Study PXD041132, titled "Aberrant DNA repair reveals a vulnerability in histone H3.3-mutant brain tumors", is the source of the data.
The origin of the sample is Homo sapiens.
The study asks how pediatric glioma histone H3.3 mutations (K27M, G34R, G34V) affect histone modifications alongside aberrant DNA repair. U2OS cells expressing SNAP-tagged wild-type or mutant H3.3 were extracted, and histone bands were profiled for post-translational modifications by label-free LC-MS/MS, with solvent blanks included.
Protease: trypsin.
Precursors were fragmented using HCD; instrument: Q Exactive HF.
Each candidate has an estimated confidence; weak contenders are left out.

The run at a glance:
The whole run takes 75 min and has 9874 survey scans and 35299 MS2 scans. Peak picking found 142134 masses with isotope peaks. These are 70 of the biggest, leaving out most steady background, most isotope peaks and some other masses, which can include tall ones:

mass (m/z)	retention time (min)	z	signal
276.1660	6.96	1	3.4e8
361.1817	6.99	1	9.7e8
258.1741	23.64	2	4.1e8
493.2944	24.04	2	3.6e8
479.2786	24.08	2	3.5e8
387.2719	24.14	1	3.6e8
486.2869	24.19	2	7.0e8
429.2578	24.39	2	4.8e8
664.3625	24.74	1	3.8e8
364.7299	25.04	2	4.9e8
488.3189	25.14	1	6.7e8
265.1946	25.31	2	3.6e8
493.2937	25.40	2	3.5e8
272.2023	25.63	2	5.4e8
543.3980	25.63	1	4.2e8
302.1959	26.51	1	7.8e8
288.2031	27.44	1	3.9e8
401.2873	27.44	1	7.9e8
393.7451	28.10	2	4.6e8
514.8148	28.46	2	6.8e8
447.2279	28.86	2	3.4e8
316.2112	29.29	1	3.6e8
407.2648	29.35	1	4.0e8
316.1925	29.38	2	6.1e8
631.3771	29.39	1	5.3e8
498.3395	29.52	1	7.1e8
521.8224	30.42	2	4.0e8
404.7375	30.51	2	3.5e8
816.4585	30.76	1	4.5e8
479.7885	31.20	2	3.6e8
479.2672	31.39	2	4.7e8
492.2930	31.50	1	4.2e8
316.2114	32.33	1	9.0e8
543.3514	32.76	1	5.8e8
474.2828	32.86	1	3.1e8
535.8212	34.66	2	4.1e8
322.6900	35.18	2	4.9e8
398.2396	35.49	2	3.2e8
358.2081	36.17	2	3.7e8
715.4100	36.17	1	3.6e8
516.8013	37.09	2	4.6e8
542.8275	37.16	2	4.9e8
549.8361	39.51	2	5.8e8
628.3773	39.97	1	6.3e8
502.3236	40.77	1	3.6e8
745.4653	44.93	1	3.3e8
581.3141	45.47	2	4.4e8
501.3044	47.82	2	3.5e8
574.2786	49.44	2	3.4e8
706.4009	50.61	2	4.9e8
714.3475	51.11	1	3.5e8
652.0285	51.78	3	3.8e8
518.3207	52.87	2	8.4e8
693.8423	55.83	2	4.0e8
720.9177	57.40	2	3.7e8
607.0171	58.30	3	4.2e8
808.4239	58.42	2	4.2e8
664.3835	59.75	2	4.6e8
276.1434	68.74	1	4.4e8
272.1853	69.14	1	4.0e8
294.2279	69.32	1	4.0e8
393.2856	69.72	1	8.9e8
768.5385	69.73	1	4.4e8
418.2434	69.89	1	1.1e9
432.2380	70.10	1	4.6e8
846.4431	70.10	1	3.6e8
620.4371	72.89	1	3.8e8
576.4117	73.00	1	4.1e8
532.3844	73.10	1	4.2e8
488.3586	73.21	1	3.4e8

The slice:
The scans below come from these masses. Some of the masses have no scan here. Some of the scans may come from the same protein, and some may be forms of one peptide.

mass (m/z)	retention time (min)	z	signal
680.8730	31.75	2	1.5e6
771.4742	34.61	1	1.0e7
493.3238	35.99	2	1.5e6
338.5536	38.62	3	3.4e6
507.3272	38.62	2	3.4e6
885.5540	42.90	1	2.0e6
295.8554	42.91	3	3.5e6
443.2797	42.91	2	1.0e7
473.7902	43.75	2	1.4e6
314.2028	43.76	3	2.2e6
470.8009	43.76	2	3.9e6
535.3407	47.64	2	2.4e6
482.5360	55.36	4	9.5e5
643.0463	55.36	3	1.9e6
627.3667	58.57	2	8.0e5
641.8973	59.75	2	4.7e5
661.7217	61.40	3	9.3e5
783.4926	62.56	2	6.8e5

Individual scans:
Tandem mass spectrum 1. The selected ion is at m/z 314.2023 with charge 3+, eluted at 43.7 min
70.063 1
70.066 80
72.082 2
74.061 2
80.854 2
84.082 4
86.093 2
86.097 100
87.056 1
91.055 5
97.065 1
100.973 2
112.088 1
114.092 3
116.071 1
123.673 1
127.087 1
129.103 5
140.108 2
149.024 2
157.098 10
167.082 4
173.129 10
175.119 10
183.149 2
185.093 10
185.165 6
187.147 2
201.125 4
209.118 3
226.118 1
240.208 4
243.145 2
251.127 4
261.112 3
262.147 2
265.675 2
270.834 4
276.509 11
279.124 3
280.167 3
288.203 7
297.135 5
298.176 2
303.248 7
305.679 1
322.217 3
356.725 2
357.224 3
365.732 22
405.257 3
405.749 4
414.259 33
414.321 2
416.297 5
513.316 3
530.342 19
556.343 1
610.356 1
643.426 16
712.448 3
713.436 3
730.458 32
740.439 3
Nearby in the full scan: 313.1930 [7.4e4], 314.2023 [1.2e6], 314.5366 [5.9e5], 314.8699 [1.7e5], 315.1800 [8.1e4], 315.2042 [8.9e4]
Peak labels:
ion	m/z
y1 +R	175.119
y2 +L	288.203
y3 +K	416.297
y4 +N	530.342
y4(2+)	265.675
y5 +L	643.426
y5(2+)	322.217
y6 +S	730.458
y6(2+)	365.732
y7(2+) +P	414.259
y7(3+)	276.509
b3 +LPS	298.176
y4-17	513.316
y6-18	712.448
y6-17	713.436
y6-18(2+)	356.725
y7-18(2+)	405.257
y7-17(2+)	405.749
b3-18	280.167
a2	183.149
int PS-28	157.098
int PS-18	167.082
int SL-28	173.129
int PS	185.093
int SL	201.125
int NK	243.145
imm(P)	70.066
imm(K-17)	84.082
imm(L/I)	86.097
imm(N)	87.056
imm(R-17)	112.088
Top hit: LPSLNKLR (prob. 99%)
From: Acidic leucine-rich nuclear phosphoprotein 32 family member E (ANP32E, Q9BTT0)

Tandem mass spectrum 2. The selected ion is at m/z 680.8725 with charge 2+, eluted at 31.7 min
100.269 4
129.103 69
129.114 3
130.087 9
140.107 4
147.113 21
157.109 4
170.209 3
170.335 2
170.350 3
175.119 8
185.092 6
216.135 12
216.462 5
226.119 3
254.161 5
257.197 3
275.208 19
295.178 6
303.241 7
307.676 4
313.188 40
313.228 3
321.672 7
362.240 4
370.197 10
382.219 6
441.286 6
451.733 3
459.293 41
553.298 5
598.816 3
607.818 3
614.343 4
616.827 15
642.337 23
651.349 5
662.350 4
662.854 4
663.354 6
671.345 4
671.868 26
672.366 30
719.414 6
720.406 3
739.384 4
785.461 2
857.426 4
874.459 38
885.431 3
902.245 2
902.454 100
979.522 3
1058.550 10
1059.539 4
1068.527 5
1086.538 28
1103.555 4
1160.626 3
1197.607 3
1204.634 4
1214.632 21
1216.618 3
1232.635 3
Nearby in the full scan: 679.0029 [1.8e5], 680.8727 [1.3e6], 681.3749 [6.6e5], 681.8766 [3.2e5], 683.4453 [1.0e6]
Peak labels:
ion	m/z
y1 +K	147.113
y2 +K	275.208
y3 +S	362.240
y4 +P	459.293
y6 +PY	719.414
y8 +PY	979.522
y10 +PQ	1204.634
b2 +RP	254.161
b3 +Q	382.219
b5 +PY	642.337
b5(2+)	321.672
b6 +P	739.384
b6(2+)	370.197
b7 +Y	902.454
b7(2+)	451.733
b9 +PS	1086.538
b10 +K	1214.632
b10(2+)	607.818
y1-18	129.103
y1-17	130.087
y2-18	257.197
y4-18	441.286
b7-17	885.431
b9-18	1068.527
b10-17	1197.607
b10-18(2+)	598.816
a1	129.114
a5	614.343
a7	874.459
precursor-18(2+)	671.868
precursor-17(2+)	672.366
int PS	185.092
int SK	216.135
int PQ	226.119
int PSK-18	295.178
int PSK	313.188
Top hit: RPQPYPYPSKK (prob. 99%)
From: Thioredoxin-related transmembrane protein 1 (TMX1, Q9H3N1)

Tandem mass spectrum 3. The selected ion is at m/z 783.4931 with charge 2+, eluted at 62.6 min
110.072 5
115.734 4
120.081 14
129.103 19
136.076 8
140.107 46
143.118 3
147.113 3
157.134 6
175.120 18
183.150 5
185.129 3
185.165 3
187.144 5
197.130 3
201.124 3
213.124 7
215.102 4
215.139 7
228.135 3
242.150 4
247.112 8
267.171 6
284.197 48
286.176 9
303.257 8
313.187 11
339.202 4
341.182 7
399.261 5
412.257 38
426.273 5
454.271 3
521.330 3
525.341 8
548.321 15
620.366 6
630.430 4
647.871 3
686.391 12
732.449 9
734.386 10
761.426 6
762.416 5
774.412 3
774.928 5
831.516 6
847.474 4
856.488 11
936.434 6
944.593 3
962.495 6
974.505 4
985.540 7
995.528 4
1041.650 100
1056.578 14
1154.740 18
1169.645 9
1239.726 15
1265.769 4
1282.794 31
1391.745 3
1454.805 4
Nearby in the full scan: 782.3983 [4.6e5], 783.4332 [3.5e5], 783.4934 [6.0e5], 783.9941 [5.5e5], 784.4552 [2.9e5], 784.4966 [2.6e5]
Peak labels:
ion	m/z
y1 +R	175.120
y4 +PYL	548.321
y5 +K(prop)	732.449
y6 +V	831.516
y7 +L	944.593
y8 +P	1041.650
y8(2+)	521.330
y9 +L	1154.740
y10 +Q	1282.794
b2 +VK(prop)	284.197
b3 +Q	412.257
b4 +L	525.341
y10-17	1265.769
b2-17	267.171
int QL	242.150
int K(prop)Q	313.187
int QLP	339.202
int K(prop)QL	426.273
imm(Y)	136.076
Top hit: VK(prop)QLPLVK(prop)PYLR (prob. 90%)
From: Clathrin heavy chain 1 (CLTC, Q00610)

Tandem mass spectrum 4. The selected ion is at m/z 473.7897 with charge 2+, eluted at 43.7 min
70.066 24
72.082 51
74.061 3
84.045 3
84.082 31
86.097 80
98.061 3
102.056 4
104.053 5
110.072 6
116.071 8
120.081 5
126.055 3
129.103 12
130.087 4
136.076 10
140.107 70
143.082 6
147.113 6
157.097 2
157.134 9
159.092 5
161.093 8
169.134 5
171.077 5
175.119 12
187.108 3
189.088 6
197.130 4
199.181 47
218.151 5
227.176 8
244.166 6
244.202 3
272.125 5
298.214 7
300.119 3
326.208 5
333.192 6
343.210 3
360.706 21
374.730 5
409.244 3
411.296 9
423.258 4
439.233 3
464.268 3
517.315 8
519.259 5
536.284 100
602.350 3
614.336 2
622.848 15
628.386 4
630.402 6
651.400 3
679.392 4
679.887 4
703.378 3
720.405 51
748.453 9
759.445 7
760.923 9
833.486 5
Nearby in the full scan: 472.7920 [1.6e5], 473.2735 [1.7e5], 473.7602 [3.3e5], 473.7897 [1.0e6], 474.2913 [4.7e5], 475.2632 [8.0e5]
Peak labels:
ion	m/z
y1 +R	175.119
y3 +YT	439.233
y4 +P	536.284
y5 +K(prop)	720.405
y5(2+)	360.706
y6 +I	833.486
b2 +LI	227.176
b3 +K(prop)	411.296
y4-17	519.259
y5-17	703.378
a2	199.181
int IK(prop)	298.214
imm(P)	70.066
imm(T)	74.061
imm(L/I)	86.097
imm(Y)	136.076
Top hit: LIK(prop)PYTR (prob. 90%)
From: COP9 signalosome complex subunit 2 (COPS2, P61201)

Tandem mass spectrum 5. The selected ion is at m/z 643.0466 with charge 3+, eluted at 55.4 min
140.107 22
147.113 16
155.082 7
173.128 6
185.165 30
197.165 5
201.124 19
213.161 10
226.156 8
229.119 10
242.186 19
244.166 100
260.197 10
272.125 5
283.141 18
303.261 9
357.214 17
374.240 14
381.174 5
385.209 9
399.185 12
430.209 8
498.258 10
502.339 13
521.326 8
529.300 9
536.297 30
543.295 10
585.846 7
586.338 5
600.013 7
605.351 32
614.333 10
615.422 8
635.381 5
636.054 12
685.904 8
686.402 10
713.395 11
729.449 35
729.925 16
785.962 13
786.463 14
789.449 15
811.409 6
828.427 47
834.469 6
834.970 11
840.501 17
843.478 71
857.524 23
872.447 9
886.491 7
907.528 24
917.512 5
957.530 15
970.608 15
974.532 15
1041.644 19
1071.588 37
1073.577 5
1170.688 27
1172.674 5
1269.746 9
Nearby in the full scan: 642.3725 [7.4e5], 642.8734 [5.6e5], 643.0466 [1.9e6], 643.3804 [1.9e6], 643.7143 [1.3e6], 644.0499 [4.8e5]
Peak labels:
ion	m/z
y1 +K	147.113
y2 +L	260.197
y3 +N	374.240
y4 +K	502.339
y5 +L	615.422
y7 +QN	857.524
y8 +L	970.608
y9 +A	1041.644
y9(2+)	521.326
y10 +E	1170.688
y10(2+)	585.846
y11 +V	1269.746
y11(2+)	635.381
y12(2+) +T	685.904
y14(2+) +LS	785.962
y15(2+) +D	843.478
y16(2+) +K	907.528
y16(3+)	605.351
b2 +IK	242.186
b3 +D	357.214
b8	886.491
b9 +A	957.530
b13(2+)	713.395
b15(2+) +KN	834.469
y7-17	840.501
y15-17(2+)	834.970
int LS-28	173.128
int LS	201.124
int DL	229.119
y12(2+) M+1	686.402
y14(2+) M+1	786.463
Top hit: IKDLSTVEALQNLKNLK (prob. 99%)
From: Acidic leucine-rich nuclear phosphoprotein 32 family member E (ANP32E, Q9BTT0)
Further peaks fit a co-eluting peptide: IVPGQFLAVDPK/2 at m/z 642.37, with b2 213.161, y2 244.166, y5 529.300, y7 789.449, y8 917.512, y9 974.532, y10 1071.588

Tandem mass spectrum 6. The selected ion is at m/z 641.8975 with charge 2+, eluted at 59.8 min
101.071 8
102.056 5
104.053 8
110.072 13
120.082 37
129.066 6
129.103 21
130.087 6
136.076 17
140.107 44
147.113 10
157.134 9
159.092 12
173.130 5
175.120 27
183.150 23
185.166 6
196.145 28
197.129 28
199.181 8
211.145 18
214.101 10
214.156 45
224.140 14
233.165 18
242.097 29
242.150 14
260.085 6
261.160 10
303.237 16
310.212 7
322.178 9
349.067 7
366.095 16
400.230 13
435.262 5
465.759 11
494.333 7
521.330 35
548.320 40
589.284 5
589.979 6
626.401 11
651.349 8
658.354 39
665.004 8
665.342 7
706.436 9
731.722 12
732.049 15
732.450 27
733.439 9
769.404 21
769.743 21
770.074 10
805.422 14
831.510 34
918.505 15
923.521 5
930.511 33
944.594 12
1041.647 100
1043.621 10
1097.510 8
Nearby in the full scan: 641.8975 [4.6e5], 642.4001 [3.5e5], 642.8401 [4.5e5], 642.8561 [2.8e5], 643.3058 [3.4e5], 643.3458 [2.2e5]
Against scan 3, the neutral mass is about 283.19 Da lighter. Recurring here: scan 3's y1, y4, y6, y7, y8 and y8(2+). Shifted by that mass: scan 3's b4 to 242.150 (b2 here).
Peak labels:
ion	m/z
y1 +R	175.120
y4 +PYL	548.320
y6 +VK(prop)	831.510
y7 +L	944.594
y8 +P	1041.647
y8(2+)	521.330
b2 +QL	242.150
b2-18	224.140
b3-17	322.178
b4-17	435.262
a1	101.071
a2	214.156
int PLV	310.212
int PLVK(prop)	494.333
imm(Y)	136.076
Top hit: QLPLVK(prop)PYLR (prob. 90%)
From: Clathrin heavy chain 1 (CLTC, Q00610) (or a close relative)

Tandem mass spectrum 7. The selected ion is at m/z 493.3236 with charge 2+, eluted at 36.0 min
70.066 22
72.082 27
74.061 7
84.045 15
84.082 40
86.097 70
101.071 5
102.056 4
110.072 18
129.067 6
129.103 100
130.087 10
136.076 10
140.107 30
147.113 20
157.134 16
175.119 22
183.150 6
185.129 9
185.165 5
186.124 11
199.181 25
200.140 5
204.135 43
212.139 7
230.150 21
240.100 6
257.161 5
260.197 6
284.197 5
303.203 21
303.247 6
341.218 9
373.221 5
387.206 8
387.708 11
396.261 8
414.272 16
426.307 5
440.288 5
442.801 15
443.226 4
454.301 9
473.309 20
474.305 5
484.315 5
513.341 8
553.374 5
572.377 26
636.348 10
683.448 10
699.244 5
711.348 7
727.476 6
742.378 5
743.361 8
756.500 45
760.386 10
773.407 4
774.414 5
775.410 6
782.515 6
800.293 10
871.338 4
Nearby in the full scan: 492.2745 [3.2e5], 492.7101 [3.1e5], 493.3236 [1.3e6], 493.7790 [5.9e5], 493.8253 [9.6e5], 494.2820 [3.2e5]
Peak labels:
ion	m/z
y1 +K	147.113
y2 +G	204.135
y3 +V	303.203
y5 +GI	473.309
y6 +V	572.377
y7 +K(prop)	756.500
y8(2+) +K	442.801
b2 +TK	230.150
b3 +K(prop)	414.272
b4 +V	513.341
b6 +GI	683.448
b7 +V	782.515
y1-18	129.103
y1-17	130.087
y2-18	186.124
b2-18	212.139
b3-18	396.261
a1	74.061
precursor-18(2+)	484.315
int K(prop)V	284.197
int K(prop)VG	341.218
int K(prop)VGI	454.301
imm(V)	72.082
imm(K-17)	84.082
imm(L/I)	86.097
Top hit: TKK(prop)VGIVGK (prob. 90%)
From: Large ribosomal subunit protein eL43 (RPL37A, P61513)

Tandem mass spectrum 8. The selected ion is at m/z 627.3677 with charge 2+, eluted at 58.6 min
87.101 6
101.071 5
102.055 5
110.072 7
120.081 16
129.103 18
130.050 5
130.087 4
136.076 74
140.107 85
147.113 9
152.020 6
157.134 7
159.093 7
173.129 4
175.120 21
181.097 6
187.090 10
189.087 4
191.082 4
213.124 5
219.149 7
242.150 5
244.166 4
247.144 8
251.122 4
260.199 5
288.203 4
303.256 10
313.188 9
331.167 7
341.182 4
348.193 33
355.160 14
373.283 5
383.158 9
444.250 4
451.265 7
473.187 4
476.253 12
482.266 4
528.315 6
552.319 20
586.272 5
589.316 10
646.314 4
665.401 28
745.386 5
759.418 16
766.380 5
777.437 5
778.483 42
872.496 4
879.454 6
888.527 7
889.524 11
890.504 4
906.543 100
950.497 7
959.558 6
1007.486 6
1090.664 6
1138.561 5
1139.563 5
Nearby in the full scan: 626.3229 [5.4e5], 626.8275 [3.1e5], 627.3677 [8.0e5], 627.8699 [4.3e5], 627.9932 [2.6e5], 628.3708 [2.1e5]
Peak labels:
ion	m/z
y1 +R	175.120
y2 +I	288.203
y3 +Y	451.265
y4 +T	552.319
y5 +L	665.401
y6 +L	778.483
y7 +Q	906.543
y8 +K(prop)	1090.664
b2 +YK(prop)	348.193
b3 +Q	476.253
y7-18	888.527
y7-17	889.524
b2-17	331.167
int QL	242.150
int K(prop)Q	313.188
imm(Q)	101.071
imm(Y)	136.076
Top hit: YK(prop)QLLTYIR (prob. 90%)
From: COP9 signalosome complex subunit 2 (COPS2, P61201)

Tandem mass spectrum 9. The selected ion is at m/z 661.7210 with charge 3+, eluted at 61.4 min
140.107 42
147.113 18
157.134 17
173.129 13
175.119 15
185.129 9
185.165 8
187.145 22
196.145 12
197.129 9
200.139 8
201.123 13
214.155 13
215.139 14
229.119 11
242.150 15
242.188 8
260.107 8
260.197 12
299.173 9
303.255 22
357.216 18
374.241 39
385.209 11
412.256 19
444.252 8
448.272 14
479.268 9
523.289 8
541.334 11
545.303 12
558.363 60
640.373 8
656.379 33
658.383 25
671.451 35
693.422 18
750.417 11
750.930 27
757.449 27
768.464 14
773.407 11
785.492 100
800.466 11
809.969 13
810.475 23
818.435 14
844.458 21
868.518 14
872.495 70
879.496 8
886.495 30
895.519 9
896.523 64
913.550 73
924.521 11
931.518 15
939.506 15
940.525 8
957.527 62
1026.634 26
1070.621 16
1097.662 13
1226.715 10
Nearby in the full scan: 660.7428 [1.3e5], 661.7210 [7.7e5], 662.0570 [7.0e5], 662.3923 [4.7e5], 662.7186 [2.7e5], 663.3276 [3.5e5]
Relative to scan 5, the neutral mass is about 56.02 Da heavier. Recurring here: scan 5's b2, b3, b8, b9, y1, y2 and y3. Shifted by that mass: that scan's y4 to 558.363, y5 to 671.451, y7 to 913.550, y8 to 1026.634, y9 to 1097.662.
Peak labels:
ion	m/z
y1 +K	147.113
y2 +L	260.197
y3 +N	374.241
y4 +K(prop)	558.363
y5 +L	671.451
y6 +N	785.492
y7 +Q	913.550
y8 +L	1026.634
y9 +A	1097.662
y10 +E	1226.715
b2 +IK	242.188
b3 +D	357.216
b6 +LST	658.383
b7 +V	757.449
b8 +E	886.495
b9 +A	957.527
b9(2+)	479.268
b10 +L	1070.621
y4-17	541.334
y6-17	768.464
y7-17	896.523
b6-18	640.373
b9-18	939.506
int AL-28	157.134
int LS-28	173.129
int AL	185.129
int LS	201.123
int LQ-28	214.155
int DL	229.119
int LQ	242.150
int K(prop)N	299.173
int NLK(prop)	412.256
Top hit: IKDLSTVEALQNLK(prop)NLK (prob. 90%)
From: Acidic leucine-rich nuclear phosphoprotein 32 family member E (ANP32E, Q9BTT0)

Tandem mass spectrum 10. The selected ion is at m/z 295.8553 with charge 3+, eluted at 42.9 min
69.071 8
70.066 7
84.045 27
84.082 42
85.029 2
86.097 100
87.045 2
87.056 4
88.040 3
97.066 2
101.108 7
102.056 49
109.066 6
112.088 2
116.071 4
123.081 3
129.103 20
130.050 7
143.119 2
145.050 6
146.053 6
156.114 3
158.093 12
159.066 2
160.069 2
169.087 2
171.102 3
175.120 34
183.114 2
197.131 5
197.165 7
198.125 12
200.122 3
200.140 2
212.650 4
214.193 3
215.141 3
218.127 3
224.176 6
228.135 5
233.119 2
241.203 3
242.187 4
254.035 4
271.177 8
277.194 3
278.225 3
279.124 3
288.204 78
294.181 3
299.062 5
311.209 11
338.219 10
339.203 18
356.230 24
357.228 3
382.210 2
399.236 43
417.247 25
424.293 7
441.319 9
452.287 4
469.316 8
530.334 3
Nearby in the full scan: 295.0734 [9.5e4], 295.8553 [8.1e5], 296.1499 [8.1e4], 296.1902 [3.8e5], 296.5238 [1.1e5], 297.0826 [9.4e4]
Peak labels:
ion	m/z
y1 +R	175.120
y2 +L	288.204
y3 +E	417.247
y4 +L	530.334
b2 +KI	242.187
b3 +N	356.230
b4 +L	469.316
y1-17	158.093
y2-17	271.177
y3-18	399.236
y3-18(2+)	200.122
b2-18	224.176
b3-18	338.219
b3-17	339.203
b4-17	452.287
a1	101.108
a2	214.193
a4	441.319
int IN-28	200.140
int IN	228.135
imm(E-18)	84.045
imm(K-17)	84.082
imm(L/I)	86.097
imm(N)	87.056
imm(E)	102.056
imm(R-17)	112.088
Top hit: KINLELR (prob. 95%)
From: Acidic leucine-rich nuclear phosphoprotein 32 family member E (ANP32E, Q9BTT0)

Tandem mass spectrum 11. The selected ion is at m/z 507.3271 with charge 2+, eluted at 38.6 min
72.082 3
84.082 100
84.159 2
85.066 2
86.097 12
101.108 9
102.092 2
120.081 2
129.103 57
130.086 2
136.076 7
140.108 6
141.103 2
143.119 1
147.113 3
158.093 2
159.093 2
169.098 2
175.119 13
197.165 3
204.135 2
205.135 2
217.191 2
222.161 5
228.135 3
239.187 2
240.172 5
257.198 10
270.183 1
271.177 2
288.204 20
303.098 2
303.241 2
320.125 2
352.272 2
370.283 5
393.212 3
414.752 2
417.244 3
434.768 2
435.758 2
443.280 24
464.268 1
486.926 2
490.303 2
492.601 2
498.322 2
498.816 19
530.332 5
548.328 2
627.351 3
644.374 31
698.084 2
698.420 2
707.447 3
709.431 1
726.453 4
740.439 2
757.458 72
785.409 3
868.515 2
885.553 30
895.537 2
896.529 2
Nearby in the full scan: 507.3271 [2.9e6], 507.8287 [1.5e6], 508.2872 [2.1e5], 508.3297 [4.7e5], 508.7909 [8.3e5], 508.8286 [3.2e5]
Compared with scan 10, the neutral mass is about 128.10 Da heavier. The peaks in common include that scan's y1, y2, y3 and y4. Moved by the same mass: scan 10's b2 to 370.283 (b3 here).
Peak labels:
ion	m/z
y1 +R	175.119
y2 +L	288.204
y3 +E	417.244
y4 +L	530.332
y5 +N	644.374
y6 +I	757.458
y7 +K	885.553
y7(2+)	443.280
b2 +KK	257.198
b3 +I	370.283
b6 +NLE	726.453
y1-17	158.093
y2-17	271.177
y5-17	627.351
y7-17(2+)	434.768
b2-18	239.187
b2-17	240.172
b3-18	352.272
b6-17	709.431
a1	101.108
precursor-18(2+)	498.322
precursor-17(2+)	498.816
int IN	228.135
imm(K-17)	84.082
imm(L/I)	86.097
Top hit: KKINLELR (prob. 99%)
From: Acidic leucine-rich nuclear phosphoprotein 32 family member E (ANP32E, Q9BTT0)

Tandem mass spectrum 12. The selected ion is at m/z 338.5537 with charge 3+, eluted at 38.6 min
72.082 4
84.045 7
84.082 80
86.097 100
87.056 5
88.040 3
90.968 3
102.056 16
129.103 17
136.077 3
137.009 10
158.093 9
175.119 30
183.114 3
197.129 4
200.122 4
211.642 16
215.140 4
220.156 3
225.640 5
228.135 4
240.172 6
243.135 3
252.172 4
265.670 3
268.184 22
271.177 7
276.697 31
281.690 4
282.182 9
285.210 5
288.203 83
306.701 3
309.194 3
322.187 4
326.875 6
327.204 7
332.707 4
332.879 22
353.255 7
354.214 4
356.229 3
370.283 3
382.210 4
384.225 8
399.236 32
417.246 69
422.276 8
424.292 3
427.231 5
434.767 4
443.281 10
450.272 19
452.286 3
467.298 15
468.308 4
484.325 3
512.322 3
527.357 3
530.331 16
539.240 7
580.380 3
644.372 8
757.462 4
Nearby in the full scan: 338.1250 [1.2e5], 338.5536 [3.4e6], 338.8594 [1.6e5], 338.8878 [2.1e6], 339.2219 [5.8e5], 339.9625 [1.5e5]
The same neutral mass as scan 11, in a different charge state and at about the same time. Shared peaks include that scan's b3, y1, y2, y3, y4, y5, y6 and y7(2+).
Peak labels:
ion	m/z
y1 +R	175.119
y2 +L	288.203
y3 +E	417.246
y4 +L	530.331
y4(2+)	265.670
y5 +N	644.372
y6 +I	757.462
y7(2+) +K	443.281
b2(2+) +KK	129.103
b3 +I	370.283
b4 +N	484.325
y1-17	158.093
y2-17	271.177
y3-18	399.236
y3-18(2+)	200.122
y4-18	512.322
y7-17(2+)	434.767
b2-17	240.172
b3-17	353.255
b4-17	467.298
b5-17	580.380
precursor-17(3+)	332.879
int LE-28	215.140
int IN	228.135
int LE	243.135
int KIN	356.229
imm(E-18)	84.045
imm(K-17)	84.082
imm(L/I)	86.097
imm(N)	87.056
imm(E)	102.056
Top hit: KKINLELR (prob. 99%)
From: Acidic leucine-rich nuclear phosphoprotein 32 family member E (ANP32E, Q9BTT0)

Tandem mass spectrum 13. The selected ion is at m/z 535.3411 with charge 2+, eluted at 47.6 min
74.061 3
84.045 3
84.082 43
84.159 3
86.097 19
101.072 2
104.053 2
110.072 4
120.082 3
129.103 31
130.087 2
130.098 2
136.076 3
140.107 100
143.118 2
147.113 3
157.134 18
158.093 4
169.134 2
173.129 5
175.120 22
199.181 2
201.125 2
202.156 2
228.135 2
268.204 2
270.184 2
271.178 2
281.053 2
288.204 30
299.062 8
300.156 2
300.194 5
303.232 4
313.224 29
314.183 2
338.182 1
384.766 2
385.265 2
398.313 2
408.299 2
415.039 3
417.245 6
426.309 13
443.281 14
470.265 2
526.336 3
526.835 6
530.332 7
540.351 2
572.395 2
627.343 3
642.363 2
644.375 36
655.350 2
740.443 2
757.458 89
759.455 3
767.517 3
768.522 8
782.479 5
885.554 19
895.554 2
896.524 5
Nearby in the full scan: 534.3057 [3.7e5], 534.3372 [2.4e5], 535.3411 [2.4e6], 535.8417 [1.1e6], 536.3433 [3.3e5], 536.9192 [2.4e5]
Against scan 11, this peptide measures about 56.03 Da heavier. The peaks in common include that scan's y1, y2, y3, y4, y5, y6, y7 and y7(2+). Moved by the same mass: scan 11's b2 to 313.224, b3 to 426.309, b6 to 782.479.
Peak labels:
ion	m/z
y1 +R	175.120
y2 +L	288.204
y3 +E	417.245
y4 +L	530.332
y5 +N	644.375
y6 +I	757.458
y7 +K	885.554
y7(2+)	443.281
b2 +K(prop)K	313.224
b3 +I	426.309
b4 +N	540.351
b6 +LE	782.479
y1-17	158.093
y2-17	271.178
y5-17	627.343
b3-18	408.299
a1	157.134
a3	398.313
precursor-18(2+)	526.336
int IN	228.135
int INLE	470.265
imm(E-18)	84.045
imm(K-17)	84.082
imm(L/I)	86.097
Top hit: K(prop)KINLELR (prob. 80%) / (prop)-KKINLELR (prob. 10%)
Same sequence; the site is what is uncertain.
From: Acidic leucine-rich nuclear phosphoprotein 32 family member E (ANP32E, Q9BTT0)

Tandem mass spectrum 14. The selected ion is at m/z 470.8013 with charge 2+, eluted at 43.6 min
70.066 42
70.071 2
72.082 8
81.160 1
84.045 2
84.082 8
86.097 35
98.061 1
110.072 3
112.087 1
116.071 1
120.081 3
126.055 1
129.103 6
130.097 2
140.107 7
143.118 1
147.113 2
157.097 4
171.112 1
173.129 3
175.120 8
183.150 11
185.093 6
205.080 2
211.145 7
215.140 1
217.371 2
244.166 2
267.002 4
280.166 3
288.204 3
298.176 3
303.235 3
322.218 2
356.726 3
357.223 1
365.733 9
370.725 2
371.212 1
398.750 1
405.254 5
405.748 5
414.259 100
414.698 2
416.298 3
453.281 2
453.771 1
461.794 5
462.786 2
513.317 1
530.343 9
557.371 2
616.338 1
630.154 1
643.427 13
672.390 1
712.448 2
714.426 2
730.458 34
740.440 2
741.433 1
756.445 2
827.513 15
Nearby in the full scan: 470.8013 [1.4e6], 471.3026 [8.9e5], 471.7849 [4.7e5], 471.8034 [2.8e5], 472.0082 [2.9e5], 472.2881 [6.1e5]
The same neutral mass as scan 1, in a different charge state and at about the same time. Shared peaks include that scan's y2, y3, y4, y5, y5(2+), y6, y6(2+) and y7(2+).
Peak labels:
ion	m/z
y1 +R	175.120
y2 +L	288.204
y3 +K	416.298
y4 +N	530.343
y5 +L	643.427
y5(2+)	322.218
y6 +S	730.458
y6(2+)	365.733
y7 +P	827.513
y7(2+)	414.259
b2 +LP	211.145
b3 +S	298.176
y4-17	513.317
y6-18	712.448
y6-18(2+)	356.726
y6-17(2+)	357.223
y7-18(2+)	405.254
y7-17(2+)	405.748
b3-18	280.166
a2	183.150
precursor-18(2+)	461.794
int PS-28	157.097
int PS	185.093
imm(P)	70.066
imm(K-17)	84.082
imm(L/I)	86.097
imm(R-17)	112.087
Top hit: LPSLNKLR (prob. 99%)
From: Acidic leucine-rich nuclear phosphoprotein 32 family member E (ANP32E, Q9BTT0)

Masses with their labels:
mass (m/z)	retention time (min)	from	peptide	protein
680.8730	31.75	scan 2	RPQPYPYPSKK	TMX1
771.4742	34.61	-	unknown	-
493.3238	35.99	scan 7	TKK(prop)VGIVGK	RPL37A
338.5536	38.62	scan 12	KKINLELR	ANP32E
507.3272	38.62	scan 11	KKINLELR	ANP32E
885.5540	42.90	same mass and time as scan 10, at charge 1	KINLELR	ANP32E
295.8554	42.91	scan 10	KINLELR	ANP32E
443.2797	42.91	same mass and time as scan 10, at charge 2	KINLELR	ANP32E
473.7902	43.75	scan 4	LIK(prop)PYTR	COPS2
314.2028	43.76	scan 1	LPSLNKLR	ANP32E
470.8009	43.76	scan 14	LPSLNKLR	ANP32E
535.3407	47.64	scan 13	K(prop)KINLELR (site uncertain)	ANP32E
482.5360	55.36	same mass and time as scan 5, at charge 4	IKDLSTVEALQNLKNLK	ANP32E
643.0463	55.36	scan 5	IKDLSTVEALQNLKNLK	ANP32E
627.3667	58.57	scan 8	YK(prop)QLLTYIR	COPS2
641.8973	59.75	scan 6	QLPLVK(prop)PYLR	CLTC (or a close relative)
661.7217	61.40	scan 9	IKDLSTVEALQNLK(prop)NLK	ANP32E
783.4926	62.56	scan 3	VK(prop)QLPLVK(prop)PYLR	CLTC

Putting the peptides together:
- Scans 1, 5, 9, 10, 11, 12, 13 and 14: 4 peptides of Acidic leucine-rich nuclear phosphoprotein 32 family member E (ANP32E, Q9BTT0). These scans cover residues 5-12, 60-67 and 100-116 of its 268 residues.
- Scans 3 and 6: 2 peptides of Clathrin heavy chain 1 (CLTC, Q00610). These scans cover residues 1442-1453 of its 1675 residues. 1 of the peptides could also come from a close relative.
- Scans 4 and 8: 2 peptides of COP9 signalosome complex subunit 2 (COPS2, P61201). These scans cover residues 92-100 and 362-368 of its 443 residues.